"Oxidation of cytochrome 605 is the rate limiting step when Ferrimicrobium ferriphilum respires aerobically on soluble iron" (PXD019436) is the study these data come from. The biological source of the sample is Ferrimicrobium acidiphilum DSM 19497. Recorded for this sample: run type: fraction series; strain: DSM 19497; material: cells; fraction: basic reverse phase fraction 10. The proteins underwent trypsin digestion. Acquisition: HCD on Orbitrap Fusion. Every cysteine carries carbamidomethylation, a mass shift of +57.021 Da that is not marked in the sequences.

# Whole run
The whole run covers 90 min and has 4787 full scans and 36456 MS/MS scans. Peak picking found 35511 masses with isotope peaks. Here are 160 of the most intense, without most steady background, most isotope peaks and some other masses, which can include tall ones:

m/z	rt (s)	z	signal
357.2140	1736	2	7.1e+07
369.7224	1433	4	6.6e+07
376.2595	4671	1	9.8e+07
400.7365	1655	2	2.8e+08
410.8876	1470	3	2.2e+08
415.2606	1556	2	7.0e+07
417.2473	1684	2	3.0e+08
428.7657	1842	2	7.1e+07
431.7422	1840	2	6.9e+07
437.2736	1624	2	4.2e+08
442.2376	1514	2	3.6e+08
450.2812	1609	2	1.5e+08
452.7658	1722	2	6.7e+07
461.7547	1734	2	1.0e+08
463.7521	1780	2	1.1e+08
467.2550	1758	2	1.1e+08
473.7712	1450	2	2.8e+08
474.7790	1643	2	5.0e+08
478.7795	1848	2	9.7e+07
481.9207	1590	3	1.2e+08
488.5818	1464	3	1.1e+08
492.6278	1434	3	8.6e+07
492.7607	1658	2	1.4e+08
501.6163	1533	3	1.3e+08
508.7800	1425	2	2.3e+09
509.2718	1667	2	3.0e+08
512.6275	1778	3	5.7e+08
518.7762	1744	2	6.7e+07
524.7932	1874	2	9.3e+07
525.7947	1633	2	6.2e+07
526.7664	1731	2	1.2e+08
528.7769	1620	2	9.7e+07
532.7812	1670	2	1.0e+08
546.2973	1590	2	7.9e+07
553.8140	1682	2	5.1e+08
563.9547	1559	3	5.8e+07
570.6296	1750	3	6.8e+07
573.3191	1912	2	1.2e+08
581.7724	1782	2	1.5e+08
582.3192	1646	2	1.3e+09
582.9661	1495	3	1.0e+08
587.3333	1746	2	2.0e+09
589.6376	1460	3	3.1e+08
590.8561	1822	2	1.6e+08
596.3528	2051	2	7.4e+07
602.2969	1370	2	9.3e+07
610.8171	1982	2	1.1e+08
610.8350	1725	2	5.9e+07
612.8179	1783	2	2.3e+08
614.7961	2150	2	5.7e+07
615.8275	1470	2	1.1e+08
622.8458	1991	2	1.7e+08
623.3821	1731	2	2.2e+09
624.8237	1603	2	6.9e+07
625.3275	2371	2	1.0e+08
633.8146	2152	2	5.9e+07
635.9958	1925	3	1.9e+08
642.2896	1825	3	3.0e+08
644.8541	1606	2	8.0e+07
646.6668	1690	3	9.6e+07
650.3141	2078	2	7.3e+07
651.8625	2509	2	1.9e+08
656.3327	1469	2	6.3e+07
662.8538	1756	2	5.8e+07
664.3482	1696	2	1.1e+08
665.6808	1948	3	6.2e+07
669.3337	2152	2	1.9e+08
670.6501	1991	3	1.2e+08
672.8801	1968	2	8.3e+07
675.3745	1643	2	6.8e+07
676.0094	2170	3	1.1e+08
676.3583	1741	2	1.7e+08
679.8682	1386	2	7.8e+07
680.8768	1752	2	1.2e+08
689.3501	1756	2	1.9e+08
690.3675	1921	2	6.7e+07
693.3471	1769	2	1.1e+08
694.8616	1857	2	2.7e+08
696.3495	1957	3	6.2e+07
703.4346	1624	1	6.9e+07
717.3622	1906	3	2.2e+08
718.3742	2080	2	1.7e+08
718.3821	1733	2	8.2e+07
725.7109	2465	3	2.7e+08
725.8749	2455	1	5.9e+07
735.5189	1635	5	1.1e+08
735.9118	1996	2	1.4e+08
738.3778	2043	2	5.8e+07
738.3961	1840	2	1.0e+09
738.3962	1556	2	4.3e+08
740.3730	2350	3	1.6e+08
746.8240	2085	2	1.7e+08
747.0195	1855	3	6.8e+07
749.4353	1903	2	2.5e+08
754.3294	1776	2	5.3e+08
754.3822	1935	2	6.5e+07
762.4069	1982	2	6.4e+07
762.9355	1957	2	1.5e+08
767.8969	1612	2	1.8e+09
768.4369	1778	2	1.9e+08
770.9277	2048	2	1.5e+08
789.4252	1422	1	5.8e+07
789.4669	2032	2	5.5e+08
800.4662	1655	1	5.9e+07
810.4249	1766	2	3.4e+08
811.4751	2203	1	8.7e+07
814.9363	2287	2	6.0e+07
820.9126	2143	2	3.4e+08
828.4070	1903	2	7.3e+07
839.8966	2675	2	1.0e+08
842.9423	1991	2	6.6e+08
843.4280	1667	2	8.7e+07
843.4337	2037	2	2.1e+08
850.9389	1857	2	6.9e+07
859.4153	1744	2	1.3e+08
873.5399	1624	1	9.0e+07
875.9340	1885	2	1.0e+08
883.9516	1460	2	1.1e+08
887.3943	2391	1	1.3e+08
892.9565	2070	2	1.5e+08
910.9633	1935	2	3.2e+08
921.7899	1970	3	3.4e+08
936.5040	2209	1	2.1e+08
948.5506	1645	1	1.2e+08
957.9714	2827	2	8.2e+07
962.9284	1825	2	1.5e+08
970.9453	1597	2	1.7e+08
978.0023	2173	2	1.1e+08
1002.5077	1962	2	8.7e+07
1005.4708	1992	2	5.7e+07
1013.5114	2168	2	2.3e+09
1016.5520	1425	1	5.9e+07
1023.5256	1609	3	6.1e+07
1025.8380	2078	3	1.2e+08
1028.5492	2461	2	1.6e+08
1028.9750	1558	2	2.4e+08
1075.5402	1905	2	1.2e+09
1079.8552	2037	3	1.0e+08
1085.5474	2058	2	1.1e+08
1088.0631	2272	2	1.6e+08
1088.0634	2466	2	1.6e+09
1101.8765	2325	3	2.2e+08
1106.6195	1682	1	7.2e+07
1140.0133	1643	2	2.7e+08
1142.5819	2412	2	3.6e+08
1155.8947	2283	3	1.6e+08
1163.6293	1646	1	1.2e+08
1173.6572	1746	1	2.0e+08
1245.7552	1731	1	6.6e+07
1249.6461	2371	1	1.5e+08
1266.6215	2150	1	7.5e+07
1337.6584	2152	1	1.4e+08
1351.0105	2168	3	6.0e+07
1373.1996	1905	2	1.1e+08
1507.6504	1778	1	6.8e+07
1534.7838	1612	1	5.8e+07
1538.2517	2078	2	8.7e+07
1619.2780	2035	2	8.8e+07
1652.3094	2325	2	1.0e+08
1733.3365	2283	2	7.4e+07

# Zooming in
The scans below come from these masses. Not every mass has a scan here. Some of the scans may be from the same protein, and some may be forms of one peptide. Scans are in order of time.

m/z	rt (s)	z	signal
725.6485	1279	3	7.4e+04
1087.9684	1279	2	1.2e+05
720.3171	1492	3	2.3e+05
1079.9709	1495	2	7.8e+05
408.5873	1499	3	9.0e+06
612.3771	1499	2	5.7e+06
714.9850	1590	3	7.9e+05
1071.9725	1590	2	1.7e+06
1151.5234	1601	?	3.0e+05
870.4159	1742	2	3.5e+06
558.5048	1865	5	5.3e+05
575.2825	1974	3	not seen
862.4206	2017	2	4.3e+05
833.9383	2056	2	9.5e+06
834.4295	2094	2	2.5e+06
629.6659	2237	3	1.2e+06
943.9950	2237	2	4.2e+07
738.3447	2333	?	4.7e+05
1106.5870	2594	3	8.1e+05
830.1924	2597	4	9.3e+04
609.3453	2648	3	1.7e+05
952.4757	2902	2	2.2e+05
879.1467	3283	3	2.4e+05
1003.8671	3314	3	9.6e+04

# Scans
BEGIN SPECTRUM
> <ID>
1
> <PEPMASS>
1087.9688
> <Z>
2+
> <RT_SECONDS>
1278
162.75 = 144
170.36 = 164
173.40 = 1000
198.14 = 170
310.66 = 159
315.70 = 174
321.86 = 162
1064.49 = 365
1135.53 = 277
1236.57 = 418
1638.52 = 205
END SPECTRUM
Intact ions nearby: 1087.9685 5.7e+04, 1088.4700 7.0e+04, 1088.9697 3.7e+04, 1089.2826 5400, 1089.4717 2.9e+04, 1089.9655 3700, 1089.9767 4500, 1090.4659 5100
Potential peptides:
  M(ox)AGGVM(ox)TCVTAGSGANACGSGVK, possible, 60%
  none of these, possible, 40%
Annotated peaks: 1064.49 (y(12)); 1135.53 (y(13)); 1236.57 (y(14))

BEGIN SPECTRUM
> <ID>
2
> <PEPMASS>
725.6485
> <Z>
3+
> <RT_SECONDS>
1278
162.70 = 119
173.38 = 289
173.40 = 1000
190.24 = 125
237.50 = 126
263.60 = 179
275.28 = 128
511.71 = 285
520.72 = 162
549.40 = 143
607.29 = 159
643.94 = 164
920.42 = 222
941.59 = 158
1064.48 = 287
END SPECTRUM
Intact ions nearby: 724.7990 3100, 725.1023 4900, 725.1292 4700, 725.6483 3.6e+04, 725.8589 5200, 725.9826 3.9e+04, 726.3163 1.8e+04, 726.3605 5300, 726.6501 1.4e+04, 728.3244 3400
Potential peptides:
  M(ox)AGGVM(ox)TCVTAGSGANACGSGVK, possible, 60%
  none of these, possible, 40%
Annotated peaks: 607.29 (y(6)); 920.42 (y(10)); 1064.48 (y(12))

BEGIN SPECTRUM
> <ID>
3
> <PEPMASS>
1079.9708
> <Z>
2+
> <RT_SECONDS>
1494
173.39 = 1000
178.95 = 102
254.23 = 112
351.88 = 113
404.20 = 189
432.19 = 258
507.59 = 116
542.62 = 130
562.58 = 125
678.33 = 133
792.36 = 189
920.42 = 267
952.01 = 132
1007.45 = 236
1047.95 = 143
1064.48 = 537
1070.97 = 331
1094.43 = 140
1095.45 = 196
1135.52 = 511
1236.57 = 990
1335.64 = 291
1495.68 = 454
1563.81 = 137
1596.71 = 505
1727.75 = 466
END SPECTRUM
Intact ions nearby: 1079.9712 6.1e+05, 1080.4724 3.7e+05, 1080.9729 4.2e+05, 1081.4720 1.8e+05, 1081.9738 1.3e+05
Potential peptides:
  M(ox)AGGVMTCVTAGSGANACGSGVK, confident, 99%
Annotated peaks: 404.20 (a(5)); 432.19 (b(5)); 678.33 (y(7)); 792.36 (y(8)); 920.42 (y(10)); 1007.45 (y(11)); 1064.48 (y(12)); 1070.97 (precursor-18^2+); 1095.45 (b(11)); 1135.52 (y(13)); 1236.57 (y(14)); 1335.64 (y(15)); 1495.68 (y(16)); 1596.71 (y(17)); 1727.75 (y(18))

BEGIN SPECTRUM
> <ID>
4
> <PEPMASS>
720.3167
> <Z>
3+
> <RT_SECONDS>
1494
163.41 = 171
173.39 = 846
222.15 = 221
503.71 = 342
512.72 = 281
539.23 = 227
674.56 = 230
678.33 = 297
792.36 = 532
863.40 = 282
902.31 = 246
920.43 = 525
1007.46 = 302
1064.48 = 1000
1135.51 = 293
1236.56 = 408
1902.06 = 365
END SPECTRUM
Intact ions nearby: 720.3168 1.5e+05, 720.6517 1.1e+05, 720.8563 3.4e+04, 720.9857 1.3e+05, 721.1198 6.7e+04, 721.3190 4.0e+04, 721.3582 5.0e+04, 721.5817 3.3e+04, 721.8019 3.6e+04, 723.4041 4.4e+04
Potential peptides:
  M(ox)AGGVMTCVTAGSGANACGSGVK, possible, 50%
  MAGGVM(ox)TCVTAGSGANACGSGVK, possible, 40%
Annotated peaks for the leading candidate: 678.33 (y(7)); 792.36 (y(8)); 863.40 (y(9)); 920.43 (y(10)); 1007.46 (y(11)); 1064.48 (y(12)); 1135.51 (y(13)); 1236.56 (y(14))

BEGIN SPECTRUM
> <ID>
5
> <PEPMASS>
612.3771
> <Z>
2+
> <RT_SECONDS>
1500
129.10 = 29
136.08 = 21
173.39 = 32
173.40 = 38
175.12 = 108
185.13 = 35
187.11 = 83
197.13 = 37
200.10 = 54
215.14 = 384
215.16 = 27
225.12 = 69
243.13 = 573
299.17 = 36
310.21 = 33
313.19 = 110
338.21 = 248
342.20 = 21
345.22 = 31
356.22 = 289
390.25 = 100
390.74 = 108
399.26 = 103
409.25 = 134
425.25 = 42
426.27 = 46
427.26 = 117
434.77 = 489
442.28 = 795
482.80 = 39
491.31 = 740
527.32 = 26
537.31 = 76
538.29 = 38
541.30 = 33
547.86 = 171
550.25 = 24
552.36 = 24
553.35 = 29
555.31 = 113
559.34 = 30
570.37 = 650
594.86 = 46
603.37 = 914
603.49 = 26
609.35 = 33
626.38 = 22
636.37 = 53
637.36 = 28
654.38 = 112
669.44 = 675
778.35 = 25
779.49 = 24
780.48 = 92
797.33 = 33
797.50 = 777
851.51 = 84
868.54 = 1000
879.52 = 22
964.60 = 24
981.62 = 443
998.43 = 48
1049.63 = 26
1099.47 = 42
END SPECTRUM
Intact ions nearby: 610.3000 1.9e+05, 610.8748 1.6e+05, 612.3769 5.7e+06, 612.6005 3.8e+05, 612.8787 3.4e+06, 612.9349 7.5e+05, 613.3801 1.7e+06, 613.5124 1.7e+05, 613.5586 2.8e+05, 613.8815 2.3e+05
Potential peptides:
  ELLAQVKPGIR, confident, 99%
Annotated peaks: 175.12 (y(1)); 185.13 (internal LA); 200.10 (internal AQ); 215.14 (a(2)); 225.12 (b(2)-18); 243.13 (b(2)); 299.17 (internal AQV); 313.19 (internal LAQ); 338.21 (b(3)-18); 345.22 (y(3)); 356.22 (b(3)); 390.74 (y(7)-17^2+); 399.26 (y(7)^2+); 409.25 (b(4)-18); 425.25 (y(4)-17); 427.26 (b(4)); 434.77 (y(8)^2+); 442.28 (y(4)); 482.80 (y(9)-17^2+); 491.31 (y(9)^2+); 527.32 (a(5)); 537.31 (b(5)-18); 538.29 (b(5)-17); 547.86 (y(10)^2+); 553.35 (y(5)-17); 555.31 (b(5)); 570.37 (y(5)); 603.37 (precursor-18^2+); 636.37 (b(6)-18); 637.36 (b(6)-17); 654.38 (b(6)); 669.44 (y(6)); 780.48 (y(7)-17); 797.50 (y(7)); 851.51 (y(8)-17); 868.54 (y(8)); 879.52 (b(8)); 964.60 (y(9)-17); 981.62 (y(9)); 1049.63 (b(10))

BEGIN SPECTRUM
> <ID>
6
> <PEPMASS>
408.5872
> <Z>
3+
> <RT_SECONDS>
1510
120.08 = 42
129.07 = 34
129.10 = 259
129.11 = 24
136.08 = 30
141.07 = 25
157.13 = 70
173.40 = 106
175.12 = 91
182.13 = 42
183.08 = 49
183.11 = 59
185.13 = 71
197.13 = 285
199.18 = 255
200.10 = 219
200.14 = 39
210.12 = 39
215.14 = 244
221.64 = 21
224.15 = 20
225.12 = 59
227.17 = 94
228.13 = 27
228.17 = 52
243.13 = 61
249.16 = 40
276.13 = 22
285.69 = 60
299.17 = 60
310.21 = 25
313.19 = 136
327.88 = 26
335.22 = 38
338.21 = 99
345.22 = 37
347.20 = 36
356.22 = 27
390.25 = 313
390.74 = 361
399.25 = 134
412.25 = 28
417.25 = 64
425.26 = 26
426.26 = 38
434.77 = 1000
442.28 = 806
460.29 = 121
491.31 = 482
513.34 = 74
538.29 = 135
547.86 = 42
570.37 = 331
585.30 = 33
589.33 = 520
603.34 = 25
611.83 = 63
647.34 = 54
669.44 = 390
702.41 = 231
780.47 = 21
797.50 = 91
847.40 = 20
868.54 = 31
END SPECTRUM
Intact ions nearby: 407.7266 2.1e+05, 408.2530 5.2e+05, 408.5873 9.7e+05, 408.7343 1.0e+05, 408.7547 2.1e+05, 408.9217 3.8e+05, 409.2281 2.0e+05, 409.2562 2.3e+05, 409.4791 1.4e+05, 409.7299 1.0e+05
The same neutral mass as scan 5, at another charge and at about the same time. Recurring here: scan 5's y(5), y(6), y(7), y(7)^2+, y(8), y(8)^2+, y(9)^2+ and y(10)^2+.
Potential peptides:
  ELLAQVKPGIR, confident, 99%
Annotated peaks: 129.11 (Imm-R); 157.13 (internal LA-28); 175.12 (y(1)); 185.13 (internal LA); 199.18 (internal LL-28); 200.10 (internal AQ); 200.14 (internal QV-28); 215.14 (a(2)); 221.64 (y(4)^2+); 225.12 (b(2)-18); 227.17 (internal LL); 228.13 (internal QV); 228.17 (internal VK); 243.13 (b(2)); 285.69 (y(5)^2+); 299.17 (internal AQV); 313.19 (internal LAQ); 327.88 (y(9)^3+); 335.22 (y(6)^2+); 338.21 (b(3)-18); 345.22 (y(3)); 356.22 (b(3)); 390.74 (y(7)-17^2+); 399.25 (y(7)^2+); 412.25 (internal LAQV); 426.26 (y(8)-17^2+); 434.77 (y(8)^2+); 442.28 (y(4)); 491.31 (y(9)^2+); 547.86 (y(10)^2+); 570.37 (y(5)); 669.44 (y(6)); 780.47 (y(7)-17); 797.50 (y(7)); 868.54 (y(8))

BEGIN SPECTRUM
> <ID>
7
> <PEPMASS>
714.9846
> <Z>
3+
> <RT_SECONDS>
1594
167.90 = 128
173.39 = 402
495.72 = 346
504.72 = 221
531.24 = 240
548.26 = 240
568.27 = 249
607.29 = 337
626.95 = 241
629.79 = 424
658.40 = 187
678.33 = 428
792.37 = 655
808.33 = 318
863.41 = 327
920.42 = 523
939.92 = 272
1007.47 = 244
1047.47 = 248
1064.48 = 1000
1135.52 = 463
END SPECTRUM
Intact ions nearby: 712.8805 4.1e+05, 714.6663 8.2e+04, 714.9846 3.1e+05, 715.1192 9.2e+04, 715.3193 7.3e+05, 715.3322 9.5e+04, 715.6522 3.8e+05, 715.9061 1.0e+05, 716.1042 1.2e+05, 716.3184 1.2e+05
Against scan 3, the neutral mass is about 16.00 Da lighter. The peaks in common include that scan's y(7), y(8), y(10), y(11), y(12) and y(13).
Potential peptides:
  MAGGVMTCVTAGSGANACGSGVK, probable, 90%
Annotated peaks: 495.72 (y(11)-17^2+); 568.27 (y(13)^2+); 607.29 (y(6)); 678.33 (y(7)); 792.37 (y(8)); 808.33 (b(8)); 863.41 (y(9)); 920.42 (y(10)); 1007.47 (y(11)); 1064.48 (y(12)); 1135.52 (y(13))

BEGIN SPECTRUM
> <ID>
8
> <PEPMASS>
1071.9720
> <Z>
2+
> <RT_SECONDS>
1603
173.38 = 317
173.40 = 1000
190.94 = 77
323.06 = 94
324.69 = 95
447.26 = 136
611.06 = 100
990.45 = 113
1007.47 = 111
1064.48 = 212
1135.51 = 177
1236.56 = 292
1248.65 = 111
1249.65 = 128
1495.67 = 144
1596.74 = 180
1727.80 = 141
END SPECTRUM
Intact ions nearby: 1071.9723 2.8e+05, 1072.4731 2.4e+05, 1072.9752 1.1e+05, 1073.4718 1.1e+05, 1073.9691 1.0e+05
Same neutral mass as scan 7, at another charge and at about the same time. Shared peaks include scan 7's y(11), y(12) and y(13).
Potential peptides:
  MAGGVMTCVTAGSGANACGSGVK, probable, 90%
Annotated peaks: 447.26 (y(5)); 990.45 (y(11)-17); 1007.47 (y(11)); 1064.48 (y(12)); 1135.51 (y(13)); 1236.56 (y(14)); 1495.67 (y(16)); 1596.74 (y(17))

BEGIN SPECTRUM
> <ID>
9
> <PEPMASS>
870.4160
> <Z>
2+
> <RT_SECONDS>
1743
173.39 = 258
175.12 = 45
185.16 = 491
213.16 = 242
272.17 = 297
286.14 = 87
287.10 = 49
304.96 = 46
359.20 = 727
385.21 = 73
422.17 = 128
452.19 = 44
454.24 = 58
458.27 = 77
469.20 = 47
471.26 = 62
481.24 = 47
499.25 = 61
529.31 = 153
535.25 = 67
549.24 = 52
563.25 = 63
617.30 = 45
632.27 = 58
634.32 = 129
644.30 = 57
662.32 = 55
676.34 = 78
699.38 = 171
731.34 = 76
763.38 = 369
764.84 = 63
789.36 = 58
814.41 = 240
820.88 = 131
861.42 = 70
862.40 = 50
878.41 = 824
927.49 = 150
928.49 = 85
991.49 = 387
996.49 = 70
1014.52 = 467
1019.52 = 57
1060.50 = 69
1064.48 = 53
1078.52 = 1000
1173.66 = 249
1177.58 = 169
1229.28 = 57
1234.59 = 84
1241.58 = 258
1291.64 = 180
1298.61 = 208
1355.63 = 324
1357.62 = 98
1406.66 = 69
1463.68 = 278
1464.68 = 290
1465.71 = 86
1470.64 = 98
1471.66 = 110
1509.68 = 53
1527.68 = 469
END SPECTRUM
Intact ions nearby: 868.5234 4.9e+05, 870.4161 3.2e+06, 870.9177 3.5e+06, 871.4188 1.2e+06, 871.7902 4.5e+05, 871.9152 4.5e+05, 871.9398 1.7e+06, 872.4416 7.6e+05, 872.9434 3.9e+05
Potential peptides:
  VLGDGGYSIDSM(ox)AVSPR, confident, 99%
Annotated peaks: 175.12 (y(1)); 185.16 (a(2)); 213.16 (b(2)); 272.17 (y(2)); 286.14 (internal LGD); 287.10 (internal GDGG); 359.20 (y(3)); 385.21 (b(4)); 458.27 (y(4)); 471.26 (a(6)); 481.24 (b(6)-18); 499.25 (b(6)); 529.31 (y(5)); 634.32 (a(7)); 662.32 (b(7)); 676.34 (y(6)); 699.38 (y(7)-64); 731.34 (b(8)-18); 763.38 (y(7)); 814.41 (y(8)-64); 820.88 (y(16)^2+); 861.42 (precursor-18^2+); 878.41 (y(8)); 927.49 (y(9)-64); 991.49 (y(9)); 1014.52 (y(10)-64); 1060.50 (y(10)-18); 1064.48 (b(11)); 1078.52 (y(10)); 1177.58 (y(11)-64); 1241.58 (y(11)); 1291.64 (y(13)-64); 1298.61 (y(12)); 1355.63 (y(13)); 1406.66 (y(14)-64); 1463.68 (y(15)-64); 1464.68 (y(15)-64 iso1); 1470.64 (y(14)); 1527.68 (y(15))

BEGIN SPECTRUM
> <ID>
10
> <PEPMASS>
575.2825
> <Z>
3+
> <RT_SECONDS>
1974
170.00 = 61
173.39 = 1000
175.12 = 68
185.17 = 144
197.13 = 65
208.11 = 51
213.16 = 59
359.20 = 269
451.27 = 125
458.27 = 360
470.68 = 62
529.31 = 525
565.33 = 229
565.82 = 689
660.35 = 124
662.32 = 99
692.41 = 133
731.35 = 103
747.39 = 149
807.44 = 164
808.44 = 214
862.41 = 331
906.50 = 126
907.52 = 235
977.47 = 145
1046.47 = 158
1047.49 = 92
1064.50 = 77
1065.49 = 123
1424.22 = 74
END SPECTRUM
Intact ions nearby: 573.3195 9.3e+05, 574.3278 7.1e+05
Against scan 9, this peptide measures about 15.99 Da lighter. The peaks in common include scan 9's b(2), b(7), b(11), y(1), y(3), y(4) and y(5). Shifted by that mass: scan 9's y(6) to 660.35, y(7) to 747.39, y(8) to 862.41.
Potential peptides:
  VLGDGGYSIDSMAVSPR, confident, 99%
Annotated peaks: 175.12 (y(1)); 185.17 (a(2)); 213.16 (b(2)); 359.20 (y(3)); 458.27 (y(4)); 529.31 (y(5)); 660.35 (y(6)); 662.32 (b(7)); 731.35 (b(8)-18); 747.39 (y(7)); 862.41 (y(8)); 977.47 (b(10)); 1046.47 (b(11)-18); 1064.50 (b(11))

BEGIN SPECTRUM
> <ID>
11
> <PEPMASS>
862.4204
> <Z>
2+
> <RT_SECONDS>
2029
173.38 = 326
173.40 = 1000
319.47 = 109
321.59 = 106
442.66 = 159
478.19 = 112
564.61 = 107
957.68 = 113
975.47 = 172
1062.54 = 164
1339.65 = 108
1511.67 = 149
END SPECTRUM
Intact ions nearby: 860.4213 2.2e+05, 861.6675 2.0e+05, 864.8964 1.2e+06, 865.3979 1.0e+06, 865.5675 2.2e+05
Compared with scan 9, the neutral mass is about 15.99 Da lighter. Moved by the same mass: scan 9's y(10) to 1062.54, y(13) to 1339.65, y(15) to 1511.67.
Potential peptides:
  VLGDGGYSIDSMAVSPR, probable, 90%
Annotated peaks: 975.47 (y(9)); 1062.54 (y(10)); 1339.65 (y(13)); 1511.67 (y(15))

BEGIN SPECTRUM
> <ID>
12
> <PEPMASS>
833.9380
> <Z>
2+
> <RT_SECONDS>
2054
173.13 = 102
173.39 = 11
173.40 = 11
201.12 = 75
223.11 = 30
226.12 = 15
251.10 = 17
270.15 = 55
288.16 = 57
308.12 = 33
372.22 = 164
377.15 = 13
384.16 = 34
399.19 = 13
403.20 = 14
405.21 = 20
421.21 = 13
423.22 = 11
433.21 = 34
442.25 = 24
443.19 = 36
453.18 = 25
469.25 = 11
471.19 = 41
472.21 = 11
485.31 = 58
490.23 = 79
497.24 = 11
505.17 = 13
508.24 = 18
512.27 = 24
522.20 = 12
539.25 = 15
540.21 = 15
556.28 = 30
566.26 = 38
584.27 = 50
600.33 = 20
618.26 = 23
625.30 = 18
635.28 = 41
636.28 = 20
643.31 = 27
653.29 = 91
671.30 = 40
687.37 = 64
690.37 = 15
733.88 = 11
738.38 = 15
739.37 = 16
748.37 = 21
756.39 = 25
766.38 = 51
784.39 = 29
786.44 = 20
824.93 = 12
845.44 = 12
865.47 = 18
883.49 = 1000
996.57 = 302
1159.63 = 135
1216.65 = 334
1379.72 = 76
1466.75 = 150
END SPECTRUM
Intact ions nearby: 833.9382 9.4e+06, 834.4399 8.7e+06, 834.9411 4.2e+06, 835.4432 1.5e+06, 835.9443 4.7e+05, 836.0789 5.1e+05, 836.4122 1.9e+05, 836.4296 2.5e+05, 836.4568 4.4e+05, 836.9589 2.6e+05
Potential peptides:
  SISYGYLPVSDLPQK, confident, 99%
Annotated peaks: 173.13 (a(2)); 201.12 (b(2)); 223.11 (internal SY-28); 226.12 (internal PQ); 251.10 (internal SY); 270.15 (b(3)-18); 288.16 (b(3)); 308.12 (internal SYG); 372.22 (y(3)); 384.16 (internal YGY); 399.19 (internal PVSD); 421.21 (internal ISYG); 433.21 (b(4)-18); 442.25 (y(8)^2+); 471.19 (internal SYGY); 485.31 (y(4)); 490.23 (b(5)-18); 497.24 (internal YGYL); 508.24 (b(5)); 512.27 (internal PVSDL); 600.33 (y(5)); 643.31 (a(6)); 653.29 (b(6)-18); 671.30 (b(6)); 687.37 (y(6)); 690.37 (y(12)^2+); 733.88 (y(13)^2+); 756.39 (a(7)); 766.38 (b(7)-18); 784.39 (b(7)); 786.44 (y(7)); 824.93 (precursor-18^2+); 865.47 (y(8)-18); 883.49 (y(8)); 996.57 (y(9)); 1159.63 (y(10)); 1216.65 (y(11)); 1379.72 (y(12)); 1466.75 (y(13))

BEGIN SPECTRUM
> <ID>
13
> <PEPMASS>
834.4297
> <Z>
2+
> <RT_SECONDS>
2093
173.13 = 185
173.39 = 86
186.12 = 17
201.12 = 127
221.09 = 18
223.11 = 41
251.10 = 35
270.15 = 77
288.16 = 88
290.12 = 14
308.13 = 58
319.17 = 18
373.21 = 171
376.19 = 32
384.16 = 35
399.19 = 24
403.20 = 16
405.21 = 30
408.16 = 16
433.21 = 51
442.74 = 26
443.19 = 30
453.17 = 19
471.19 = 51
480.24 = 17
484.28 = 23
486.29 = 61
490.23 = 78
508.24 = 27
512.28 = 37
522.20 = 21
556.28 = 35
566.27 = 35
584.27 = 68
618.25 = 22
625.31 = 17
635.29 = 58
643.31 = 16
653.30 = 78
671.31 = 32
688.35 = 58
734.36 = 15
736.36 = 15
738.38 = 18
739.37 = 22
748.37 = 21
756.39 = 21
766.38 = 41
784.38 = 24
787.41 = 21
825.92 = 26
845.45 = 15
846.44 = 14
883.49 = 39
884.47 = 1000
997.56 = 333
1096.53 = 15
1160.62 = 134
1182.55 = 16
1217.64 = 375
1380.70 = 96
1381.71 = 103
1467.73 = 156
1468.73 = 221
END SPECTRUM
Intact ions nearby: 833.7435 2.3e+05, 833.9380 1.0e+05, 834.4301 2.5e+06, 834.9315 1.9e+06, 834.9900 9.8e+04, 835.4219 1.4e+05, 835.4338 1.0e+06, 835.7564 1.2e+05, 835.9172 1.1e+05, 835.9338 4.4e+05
Against scan 12, this peptide measures about 0.98 Da heavier. The peaks in common include scan 12's b(2), b(3), b(5), b(6) and b(7). Shifted by that mass: that scan's y(3) to 373.21, y(4) to 486.29, y(6) to 688.35, y(7) to 787.41, y(8) to 884.47.
Potential peptides:
  SISYGYLPVSDLPQ(deam)K, confident, 98%
Annotated peaks: 173.13 (a(2)); 201.12 (b(2)); 221.09 (internal YG); 223.11 (internal SY-28); 251.10 (internal SY); 270.15 (b(3)-18); 288.16 (b(3)); 308.13 (internal SYG); 373.21 (y(3)); 384.16 (internal YGY); 399.19 (internal PVSD); 433.21 (b(4)-18); 442.74 (y(8)^2+); 471.19 (internal SYGY); 480.24 (a(5)); 486.29 (y(4)); 490.23 (b(5)-18); 508.24 (b(5)); 512.28 (internal PVSDL); 643.31 (a(6)); 653.30 (b(6)-18); 671.31 (b(6)); 688.35 (y(6)); 734.36 (y(13)^2+); 756.39 (a(7)); 766.38 (b(7)-18); 784.38 (b(7)); 787.41 (y(7)); 825.92 (precursor-17^2+); 884.47 (y(8)); 997.56 (y(9)); 1160.62 (y(10)); 1182.55 (b(11)); 1217.64 (y(11)); 1380.70 (y(12)); 1381.71 (y(12) iso1); 1467.73 (y(13)); 1468.73 (y(13) iso1)

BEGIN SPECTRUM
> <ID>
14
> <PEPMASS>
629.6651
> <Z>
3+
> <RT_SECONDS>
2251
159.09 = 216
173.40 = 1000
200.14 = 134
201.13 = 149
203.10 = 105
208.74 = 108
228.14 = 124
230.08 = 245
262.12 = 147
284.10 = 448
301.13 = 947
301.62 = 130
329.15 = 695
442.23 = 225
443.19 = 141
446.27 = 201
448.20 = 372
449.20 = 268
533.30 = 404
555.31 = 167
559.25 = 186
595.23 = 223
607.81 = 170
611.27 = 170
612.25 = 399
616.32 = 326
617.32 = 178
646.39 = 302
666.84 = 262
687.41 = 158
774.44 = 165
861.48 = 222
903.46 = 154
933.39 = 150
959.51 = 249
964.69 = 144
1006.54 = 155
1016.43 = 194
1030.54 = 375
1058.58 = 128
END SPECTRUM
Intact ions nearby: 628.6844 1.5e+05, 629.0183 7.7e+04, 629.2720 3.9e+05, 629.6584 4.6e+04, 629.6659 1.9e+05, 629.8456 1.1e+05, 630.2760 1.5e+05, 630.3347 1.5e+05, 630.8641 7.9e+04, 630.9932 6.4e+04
Potential peptides:
  DNVLLTPSDASGALSGITR, confident, 99%
Annotated peaks: 230.08 (b(2)); 329.15 (b(3)); 442.23 (b(4)); 446.27 (y(4)); 533.30 (y(5)); 555.31 (b(5)); 607.81 (y(13)-17^2+); 616.32 (y(13)^2+); 646.39 (y(6)); 666.84 (y(14)^2+); 774.44 (y(8)); 861.48 (y(9))

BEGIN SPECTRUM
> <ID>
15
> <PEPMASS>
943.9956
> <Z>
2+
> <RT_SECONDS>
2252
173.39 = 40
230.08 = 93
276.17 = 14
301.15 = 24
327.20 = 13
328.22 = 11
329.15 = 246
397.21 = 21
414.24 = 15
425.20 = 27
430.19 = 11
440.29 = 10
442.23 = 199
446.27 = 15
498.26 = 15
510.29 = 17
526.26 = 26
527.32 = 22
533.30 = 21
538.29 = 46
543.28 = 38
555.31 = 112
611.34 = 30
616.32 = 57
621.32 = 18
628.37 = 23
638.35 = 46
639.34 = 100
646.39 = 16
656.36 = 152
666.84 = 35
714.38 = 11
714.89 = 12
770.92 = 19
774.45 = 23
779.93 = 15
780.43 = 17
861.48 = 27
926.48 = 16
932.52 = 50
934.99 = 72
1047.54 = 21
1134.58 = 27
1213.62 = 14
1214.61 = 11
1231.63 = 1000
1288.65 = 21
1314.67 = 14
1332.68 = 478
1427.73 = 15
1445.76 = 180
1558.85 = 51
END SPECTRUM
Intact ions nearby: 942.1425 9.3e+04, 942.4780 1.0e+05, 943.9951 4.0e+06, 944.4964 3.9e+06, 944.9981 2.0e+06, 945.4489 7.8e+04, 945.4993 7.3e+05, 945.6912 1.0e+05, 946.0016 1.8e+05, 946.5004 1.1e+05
The same neutral mass as scan 14, at another charge and at about the same time. The peaks in common include scan 14's b(5), y(4), y(5), y(6), y(8), y(9), y(13)^2+ and y(14)^2+.
Potential peptides:
  DNVLLTPSDASGALSGITR, confident, 99%
Annotated peaks: 230.08 (b(2)); 276.17 (y(2)); 301.15 (a(3)); 327.20 (internal NVL); 328.22 (internal LLT); 329.15 (b(3)); 414.24 (a(4)); 425.20 (b(4)-17); 440.29 (internal NVLL); 442.23 (b(4)); 446.27 (y(4)); 527.32 (a(5)); 533.30 (y(5)); 538.29 (b(5)-17); 555.31 (b(5)); 616.32 (y(13)^2+); 628.37 (a(6)); 638.35 (b(6)-18); 639.34 (b(6)-17); 646.39 (y(6)); 656.36 (b(6)); 666.84 (y(14)^2+); 714.38 (y(15)-18^2+); 770.92 (y(16)-18^2+); 774.45 (y(8)); 779.93 (y(16)^2+); 780.43 (y(16)^2+ iso1); 861.48 (y(9)); 932.52 (y(10)); 934.99 (precursor-18^2+); 1047.54 (y(11)); 1134.58 (y(12)); 1213.62 (y(13)-18); 1214.61 (y(13)-17); 1231.63 (y(13)); 1314.67 (y(14)-18); 1332.68 (y(14)); 1427.73 (y(15)-18); 1445.76 (y(15)); 1558.85 (y(16))

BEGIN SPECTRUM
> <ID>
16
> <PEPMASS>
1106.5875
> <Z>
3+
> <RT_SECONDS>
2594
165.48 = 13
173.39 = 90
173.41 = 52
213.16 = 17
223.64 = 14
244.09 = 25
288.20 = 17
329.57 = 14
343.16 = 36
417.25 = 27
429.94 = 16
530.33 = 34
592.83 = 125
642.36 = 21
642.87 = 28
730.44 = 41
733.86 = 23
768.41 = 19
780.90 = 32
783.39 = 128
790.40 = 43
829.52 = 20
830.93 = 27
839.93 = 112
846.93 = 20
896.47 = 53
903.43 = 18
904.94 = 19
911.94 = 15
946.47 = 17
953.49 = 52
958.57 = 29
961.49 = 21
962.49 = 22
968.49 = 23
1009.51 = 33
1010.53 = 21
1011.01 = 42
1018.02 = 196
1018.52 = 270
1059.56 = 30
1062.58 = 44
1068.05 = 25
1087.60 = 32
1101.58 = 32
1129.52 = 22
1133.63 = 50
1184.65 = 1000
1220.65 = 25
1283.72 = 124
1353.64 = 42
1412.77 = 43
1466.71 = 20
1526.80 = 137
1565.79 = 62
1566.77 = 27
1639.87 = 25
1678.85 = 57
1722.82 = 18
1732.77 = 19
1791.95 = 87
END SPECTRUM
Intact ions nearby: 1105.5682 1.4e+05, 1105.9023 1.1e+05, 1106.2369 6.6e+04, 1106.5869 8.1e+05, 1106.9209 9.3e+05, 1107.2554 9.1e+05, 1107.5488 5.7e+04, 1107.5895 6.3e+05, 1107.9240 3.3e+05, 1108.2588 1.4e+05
Potential peptides:
  VLLSGEGLHGVASSEELINEVPEEVTVIELR, confident, 99%
Annotated peaks: 213.16 (b(2)); 244.09 (internal NE); 288.20 (y(2)); 343.16 (internal NEV); 417.25 (y(3)); 530.33 (y(4)); 592.83 (y(10)^2+); 642.36 (y(11)^2+); 642.87 (y(11)^2+ iso1); 730.44 (y(6)); 783.39 (b(16)^2+); 829.52 (y(7)); 830.93 (b(17)-18^2+); 839.93 (b(17)^2+); 896.47 (b(18)^2+); 953.49 (b(19)^2+); 958.57 (y(8)); 1009.51 (b(20)-17^2+); 1018.02 (b(20)^2+); 1018.52 (b(20)^2+ iso1); 1062.58 (b(11)); 1087.60 (y(9)); 1133.63 (b(12)); 1184.65 (y(10)); 1220.65 (b(13)); 1283.72 (y(11)); 1412.77 (y(12)); 1526.80 (y(13)); 1565.79 (b(16)); 1639.87 (y(14)); 1678.85 (b(17)); 1791.95 (b(18))

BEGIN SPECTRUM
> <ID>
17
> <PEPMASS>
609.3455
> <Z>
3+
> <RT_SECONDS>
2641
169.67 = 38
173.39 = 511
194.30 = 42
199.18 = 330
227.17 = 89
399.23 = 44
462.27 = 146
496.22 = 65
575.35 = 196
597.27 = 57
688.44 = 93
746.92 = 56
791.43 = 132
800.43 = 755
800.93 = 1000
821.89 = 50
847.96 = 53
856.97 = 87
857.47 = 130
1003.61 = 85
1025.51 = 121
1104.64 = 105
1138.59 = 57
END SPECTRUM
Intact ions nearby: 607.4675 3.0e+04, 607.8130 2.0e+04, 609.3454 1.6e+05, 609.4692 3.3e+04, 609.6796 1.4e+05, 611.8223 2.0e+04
Potential peptides:
  IISAAEHTMALLLSLSR, confident, 99%
Annotated peaks: 199.18 (a(2)); 227.17 (b(2)); 462.27 (y(4)); 575.35 (y(5)); 688.44 (y(6)); 791.43 (y(15)-18^2+); 800.43 (y(15)^2+); 800.93 (y(15)^2+ iso1); 847.96 (y(16)-18^2+); 856.97 (y(16)^2+); 857.47 (y(16)^2+ iso1); 1003.61 (y(9)); 1025.51 (b(10)); 1104.64 (y(10)); 1138.59 (b(11))

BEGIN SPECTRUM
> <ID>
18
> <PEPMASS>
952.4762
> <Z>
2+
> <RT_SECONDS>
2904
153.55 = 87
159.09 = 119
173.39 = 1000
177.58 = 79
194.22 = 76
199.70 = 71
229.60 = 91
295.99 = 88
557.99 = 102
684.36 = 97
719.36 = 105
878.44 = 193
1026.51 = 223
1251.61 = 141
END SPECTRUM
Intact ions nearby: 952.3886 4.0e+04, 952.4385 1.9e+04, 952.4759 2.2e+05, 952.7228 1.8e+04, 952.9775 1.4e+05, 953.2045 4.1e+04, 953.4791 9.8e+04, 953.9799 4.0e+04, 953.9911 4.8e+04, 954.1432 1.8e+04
Potential peptides:
  QALEELVDQPQWISTF, possible, 60%
  none of these, possible, 40%
Annotated peaks: 159.09 (Imm-W); 684.36 (b(6)); 878.44 (y(7)); 1026.51 (b(9)); 1251.61 (b(11))

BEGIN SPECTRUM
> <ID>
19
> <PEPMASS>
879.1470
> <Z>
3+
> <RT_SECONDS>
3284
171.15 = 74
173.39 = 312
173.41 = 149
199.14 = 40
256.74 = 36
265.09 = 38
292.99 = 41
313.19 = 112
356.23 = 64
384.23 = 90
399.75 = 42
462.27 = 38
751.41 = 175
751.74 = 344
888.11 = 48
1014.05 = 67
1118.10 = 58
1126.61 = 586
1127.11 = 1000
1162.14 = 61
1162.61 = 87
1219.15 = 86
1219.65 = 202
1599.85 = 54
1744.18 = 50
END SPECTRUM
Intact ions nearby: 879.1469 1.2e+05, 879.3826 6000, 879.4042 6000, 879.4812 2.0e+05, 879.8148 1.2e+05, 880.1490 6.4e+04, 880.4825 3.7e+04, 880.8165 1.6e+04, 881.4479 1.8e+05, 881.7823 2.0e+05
Potential peptides:
  VVNAPQSNIISAAEHTMALLLSLSR, probable, 90%
Annotated peaks: 171.15 (a(2)); 199.14 (b(2)); 313.19 (b(3)); 356.23 (a(4)); 384.23 (b(4)); 462.27 (y(4)); 1014.05 (y(19)^2+); 1118.10 (y(21)-17^2+); 1126.61 (y(21)^2+); 1127.11 (y(21)^2+ iso1); 1162.14 (y(22)^2+); 1219.15 (y(23)^2+); 1219.65 (y(23)^2+ iso1); 1599.85 (y(15))

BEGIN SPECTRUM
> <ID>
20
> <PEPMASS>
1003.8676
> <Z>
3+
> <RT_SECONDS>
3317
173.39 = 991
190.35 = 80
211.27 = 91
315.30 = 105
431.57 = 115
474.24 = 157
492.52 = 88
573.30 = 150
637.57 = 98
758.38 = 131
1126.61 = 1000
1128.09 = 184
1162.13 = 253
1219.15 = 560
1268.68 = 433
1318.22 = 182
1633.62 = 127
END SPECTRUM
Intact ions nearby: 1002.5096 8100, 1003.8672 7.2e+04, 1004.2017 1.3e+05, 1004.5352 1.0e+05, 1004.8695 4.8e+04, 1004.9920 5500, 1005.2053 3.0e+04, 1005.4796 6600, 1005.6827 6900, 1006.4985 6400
Compared with scan 19, the neutral mass is about 374.16 Da heavier. Recurring here: scan 19's y(21)^2+, y(22)^2+ and y(23)^2+. Shifted by that mass: that scan's b(2) to 573.30 (b(6) here).
Potential peptides:
  AGVM(ox)VVNAPQSNIISAAEHTMALLLSLSR, possible, 60%
  none of these, possible, 40%
Annotated peaks: 474.24 (b(5)); 573.30 (b(6)); 1126.61 (y(21)^2+); 1162.13 (y(22)^2+); 1219.15 (y(23)^2+); 1268.68 (y(24)^2+); 1318.22 (y(25)^2+)

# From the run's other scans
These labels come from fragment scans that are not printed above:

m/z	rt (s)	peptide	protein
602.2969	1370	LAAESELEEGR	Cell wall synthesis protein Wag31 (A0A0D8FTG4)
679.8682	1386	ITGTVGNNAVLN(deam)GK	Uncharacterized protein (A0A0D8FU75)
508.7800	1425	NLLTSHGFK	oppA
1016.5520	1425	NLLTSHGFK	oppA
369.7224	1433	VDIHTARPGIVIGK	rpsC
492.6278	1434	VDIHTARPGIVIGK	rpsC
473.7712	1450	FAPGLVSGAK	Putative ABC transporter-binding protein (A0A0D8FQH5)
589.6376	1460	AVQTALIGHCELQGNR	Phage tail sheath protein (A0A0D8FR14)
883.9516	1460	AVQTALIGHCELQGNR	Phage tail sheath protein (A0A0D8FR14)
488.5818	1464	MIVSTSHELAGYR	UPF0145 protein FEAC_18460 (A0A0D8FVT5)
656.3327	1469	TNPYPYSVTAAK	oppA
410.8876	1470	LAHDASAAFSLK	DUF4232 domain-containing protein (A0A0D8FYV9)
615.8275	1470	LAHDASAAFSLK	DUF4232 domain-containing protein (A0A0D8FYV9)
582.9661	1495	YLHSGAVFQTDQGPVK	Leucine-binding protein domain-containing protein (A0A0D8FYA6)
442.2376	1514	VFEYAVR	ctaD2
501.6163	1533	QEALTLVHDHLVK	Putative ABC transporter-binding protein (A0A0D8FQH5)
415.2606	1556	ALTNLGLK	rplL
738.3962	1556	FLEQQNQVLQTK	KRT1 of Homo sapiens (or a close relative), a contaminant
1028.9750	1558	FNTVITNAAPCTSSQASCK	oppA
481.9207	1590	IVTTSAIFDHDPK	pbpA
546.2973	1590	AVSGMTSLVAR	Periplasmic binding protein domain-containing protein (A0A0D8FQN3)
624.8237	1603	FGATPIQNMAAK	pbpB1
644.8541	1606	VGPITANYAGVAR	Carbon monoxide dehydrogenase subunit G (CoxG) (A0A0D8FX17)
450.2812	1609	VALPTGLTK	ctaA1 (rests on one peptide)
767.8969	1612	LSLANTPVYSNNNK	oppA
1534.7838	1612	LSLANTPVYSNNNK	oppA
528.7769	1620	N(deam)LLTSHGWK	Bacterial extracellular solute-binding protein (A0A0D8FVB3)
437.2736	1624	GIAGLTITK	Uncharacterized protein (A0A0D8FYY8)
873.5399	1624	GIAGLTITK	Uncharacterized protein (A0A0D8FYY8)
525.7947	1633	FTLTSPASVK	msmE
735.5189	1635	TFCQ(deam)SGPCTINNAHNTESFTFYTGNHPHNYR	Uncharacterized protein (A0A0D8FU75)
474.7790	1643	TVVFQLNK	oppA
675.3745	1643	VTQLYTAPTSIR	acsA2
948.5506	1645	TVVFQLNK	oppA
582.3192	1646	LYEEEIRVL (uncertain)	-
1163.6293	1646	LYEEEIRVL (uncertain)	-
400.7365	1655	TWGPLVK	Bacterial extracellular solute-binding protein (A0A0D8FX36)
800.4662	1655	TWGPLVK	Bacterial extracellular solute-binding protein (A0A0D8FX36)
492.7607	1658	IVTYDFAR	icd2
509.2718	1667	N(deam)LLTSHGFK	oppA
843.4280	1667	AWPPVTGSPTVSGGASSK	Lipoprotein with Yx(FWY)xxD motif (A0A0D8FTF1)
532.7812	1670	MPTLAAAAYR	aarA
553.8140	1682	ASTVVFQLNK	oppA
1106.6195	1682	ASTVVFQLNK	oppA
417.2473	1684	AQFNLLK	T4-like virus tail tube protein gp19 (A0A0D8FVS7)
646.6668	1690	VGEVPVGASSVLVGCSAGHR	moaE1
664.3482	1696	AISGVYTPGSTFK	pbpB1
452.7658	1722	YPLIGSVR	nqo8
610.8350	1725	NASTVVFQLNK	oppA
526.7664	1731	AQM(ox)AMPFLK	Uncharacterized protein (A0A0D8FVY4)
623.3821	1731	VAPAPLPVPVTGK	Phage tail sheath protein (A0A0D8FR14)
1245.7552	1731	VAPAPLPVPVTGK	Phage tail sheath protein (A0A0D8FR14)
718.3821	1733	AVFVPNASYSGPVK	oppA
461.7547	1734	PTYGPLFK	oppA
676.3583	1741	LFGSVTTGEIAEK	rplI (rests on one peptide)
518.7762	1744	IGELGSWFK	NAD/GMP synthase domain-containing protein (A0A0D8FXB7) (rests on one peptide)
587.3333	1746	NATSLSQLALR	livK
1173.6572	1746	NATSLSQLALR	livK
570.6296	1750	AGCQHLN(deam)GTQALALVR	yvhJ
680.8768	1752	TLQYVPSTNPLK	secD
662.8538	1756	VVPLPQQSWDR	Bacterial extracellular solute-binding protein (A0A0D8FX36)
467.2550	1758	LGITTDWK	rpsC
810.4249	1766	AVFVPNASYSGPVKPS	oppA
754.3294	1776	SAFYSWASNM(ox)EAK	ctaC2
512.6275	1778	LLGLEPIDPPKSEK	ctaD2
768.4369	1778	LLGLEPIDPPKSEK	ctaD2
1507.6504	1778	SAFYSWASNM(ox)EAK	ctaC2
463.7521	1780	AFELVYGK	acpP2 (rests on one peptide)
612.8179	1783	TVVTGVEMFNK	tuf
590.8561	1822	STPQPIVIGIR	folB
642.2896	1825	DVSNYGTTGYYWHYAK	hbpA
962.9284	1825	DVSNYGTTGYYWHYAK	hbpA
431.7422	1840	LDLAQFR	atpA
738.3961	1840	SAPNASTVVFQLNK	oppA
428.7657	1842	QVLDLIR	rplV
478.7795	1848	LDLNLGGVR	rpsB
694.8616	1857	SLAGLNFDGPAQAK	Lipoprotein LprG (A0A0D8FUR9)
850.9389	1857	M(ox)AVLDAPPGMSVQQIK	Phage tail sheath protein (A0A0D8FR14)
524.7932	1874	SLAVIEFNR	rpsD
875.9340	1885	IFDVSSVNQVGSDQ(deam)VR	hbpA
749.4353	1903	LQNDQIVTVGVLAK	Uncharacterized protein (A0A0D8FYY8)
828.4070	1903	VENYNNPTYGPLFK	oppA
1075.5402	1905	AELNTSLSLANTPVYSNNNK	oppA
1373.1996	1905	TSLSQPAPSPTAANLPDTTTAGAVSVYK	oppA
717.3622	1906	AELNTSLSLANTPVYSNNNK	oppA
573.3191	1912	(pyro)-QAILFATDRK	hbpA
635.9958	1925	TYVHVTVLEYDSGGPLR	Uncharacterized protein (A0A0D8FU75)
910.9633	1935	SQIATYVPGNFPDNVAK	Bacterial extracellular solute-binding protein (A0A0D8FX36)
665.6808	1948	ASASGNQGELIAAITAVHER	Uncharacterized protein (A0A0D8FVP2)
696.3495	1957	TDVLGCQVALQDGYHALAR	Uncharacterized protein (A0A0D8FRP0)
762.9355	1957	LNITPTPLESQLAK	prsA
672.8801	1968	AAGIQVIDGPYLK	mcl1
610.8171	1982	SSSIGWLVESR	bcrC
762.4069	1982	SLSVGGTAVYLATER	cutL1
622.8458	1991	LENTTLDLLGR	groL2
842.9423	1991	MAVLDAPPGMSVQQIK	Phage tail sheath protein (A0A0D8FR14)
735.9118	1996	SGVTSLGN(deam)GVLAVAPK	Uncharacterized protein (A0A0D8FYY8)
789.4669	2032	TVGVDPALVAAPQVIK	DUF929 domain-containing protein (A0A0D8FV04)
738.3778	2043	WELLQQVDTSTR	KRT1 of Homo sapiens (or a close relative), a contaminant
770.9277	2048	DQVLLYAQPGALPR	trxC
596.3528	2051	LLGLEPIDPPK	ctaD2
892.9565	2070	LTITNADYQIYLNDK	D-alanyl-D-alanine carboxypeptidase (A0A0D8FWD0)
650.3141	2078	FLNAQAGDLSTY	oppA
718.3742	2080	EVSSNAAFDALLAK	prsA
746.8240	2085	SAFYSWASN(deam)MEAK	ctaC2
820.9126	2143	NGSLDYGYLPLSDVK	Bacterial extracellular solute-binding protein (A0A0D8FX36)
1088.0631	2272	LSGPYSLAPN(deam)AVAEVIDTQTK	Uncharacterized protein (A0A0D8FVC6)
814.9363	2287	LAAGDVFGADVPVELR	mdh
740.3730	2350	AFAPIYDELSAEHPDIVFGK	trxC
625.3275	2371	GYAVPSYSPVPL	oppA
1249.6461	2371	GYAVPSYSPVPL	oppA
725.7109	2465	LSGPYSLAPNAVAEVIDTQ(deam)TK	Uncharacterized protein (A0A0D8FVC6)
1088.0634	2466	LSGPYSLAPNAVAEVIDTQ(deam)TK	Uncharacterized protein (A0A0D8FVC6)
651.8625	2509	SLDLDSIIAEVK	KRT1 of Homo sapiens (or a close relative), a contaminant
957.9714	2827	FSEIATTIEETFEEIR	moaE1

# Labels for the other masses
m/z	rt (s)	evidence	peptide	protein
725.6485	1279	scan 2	M(ox)AGGVM(ox)TCVTAGSGANACGSGVK (uncertain)	appA1, if the peptide is right
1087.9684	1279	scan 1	M(ox)AGGVM(ox)TCVTAGSGANACGSGVK (uncertain)	appA1, if the peptide is right
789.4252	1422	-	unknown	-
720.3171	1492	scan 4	M(ox)AGGVMTCVTAGSGANACGSGVK (site uncertain)	appA1
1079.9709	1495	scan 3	M(ox)AGGVMTCVTAGSGANACGSGVK	appA1
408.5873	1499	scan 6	ELLAQVKPGIR	serA
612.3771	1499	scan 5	ELLAQVKPGIR	serA
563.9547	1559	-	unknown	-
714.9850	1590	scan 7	MAGGVMTCVTAGSGANACGSGVK	appA1
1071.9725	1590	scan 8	MAGGVMTCVTAGSGANACGSGVK	appA1
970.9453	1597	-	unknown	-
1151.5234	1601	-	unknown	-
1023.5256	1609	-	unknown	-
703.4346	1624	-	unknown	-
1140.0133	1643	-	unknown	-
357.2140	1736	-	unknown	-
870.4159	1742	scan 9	VLGDGGYSIDSM(ox)AVSPR	serA
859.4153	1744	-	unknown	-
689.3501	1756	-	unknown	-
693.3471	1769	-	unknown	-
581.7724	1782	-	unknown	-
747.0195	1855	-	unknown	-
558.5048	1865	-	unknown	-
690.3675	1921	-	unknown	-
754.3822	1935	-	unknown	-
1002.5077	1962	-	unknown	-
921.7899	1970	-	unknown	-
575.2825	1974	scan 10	VLGDGGYSIDSMAVSPR	serA
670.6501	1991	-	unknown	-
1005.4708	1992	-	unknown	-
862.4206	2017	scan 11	VLGDGGYSIDSMAVSPR	serA
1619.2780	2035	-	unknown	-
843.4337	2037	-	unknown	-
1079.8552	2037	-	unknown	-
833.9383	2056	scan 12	SISYGYLPVSDLPQK	appA1
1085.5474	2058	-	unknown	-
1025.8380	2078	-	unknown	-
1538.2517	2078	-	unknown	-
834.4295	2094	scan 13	SISYGYLPVSDLPQ(deam)K	appA1
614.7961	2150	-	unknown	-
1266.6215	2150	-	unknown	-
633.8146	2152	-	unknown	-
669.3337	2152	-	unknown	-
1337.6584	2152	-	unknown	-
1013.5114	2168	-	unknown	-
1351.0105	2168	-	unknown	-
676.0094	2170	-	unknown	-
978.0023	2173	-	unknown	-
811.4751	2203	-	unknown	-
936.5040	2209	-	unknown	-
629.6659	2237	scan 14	DNVLLTPSDASGALSGITR	ilvE2
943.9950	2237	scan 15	DNVLLTPSDASGALSGITR	ilvE2
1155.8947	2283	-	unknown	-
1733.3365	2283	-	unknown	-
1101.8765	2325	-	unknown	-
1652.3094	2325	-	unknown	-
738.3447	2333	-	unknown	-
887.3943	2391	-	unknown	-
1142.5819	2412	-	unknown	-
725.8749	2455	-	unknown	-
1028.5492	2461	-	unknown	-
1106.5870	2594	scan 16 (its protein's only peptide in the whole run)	VLLSGEGLHGVASSEELINEVPEEVTVIELR	Uncharacterized protein (A0A0D8FWQ9) (rests on one peptide)
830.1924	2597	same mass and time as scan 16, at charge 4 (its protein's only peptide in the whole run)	VLLSGEGLHGVASSEELINEVPEEVTVIELR	Uncharacterized protein (A0A0D8FWQ9) (rests on one peptide)
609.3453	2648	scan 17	IISAAEHTMALLLSLSR	serA
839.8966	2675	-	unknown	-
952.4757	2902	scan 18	QALEELVDQPQWISTF (uncertain)	appA1, if the peptide is right
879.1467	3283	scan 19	VVNAPQSNIISAAEHTMALLLSLSR	serA
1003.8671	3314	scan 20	AGVM(ox)VVNAPQSNIISAAEHTMALLLSLSR (uncertain)	serA, if the peptide is right
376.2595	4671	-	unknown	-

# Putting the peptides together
- Scans 3, 4, 7, 8, 12 and 13: 2 peptides of Oligopeptide-binding protein AppA (appA1, A0A0D8FR19). These scans cover residues 304-318 and 422-444 of its 615 residues. Scans 1, 2 and 18 may belong here too.
- Scans 5, 6, 9, 10, 11, 17 and 19: 4 peptides of D-3-phosphoglycerate dehydrogenase (serA, A0A0D8FW32). These scans cover residues 90-114, 215-225 and 468-484 of its 527 residues. Scan 20 may belong here too.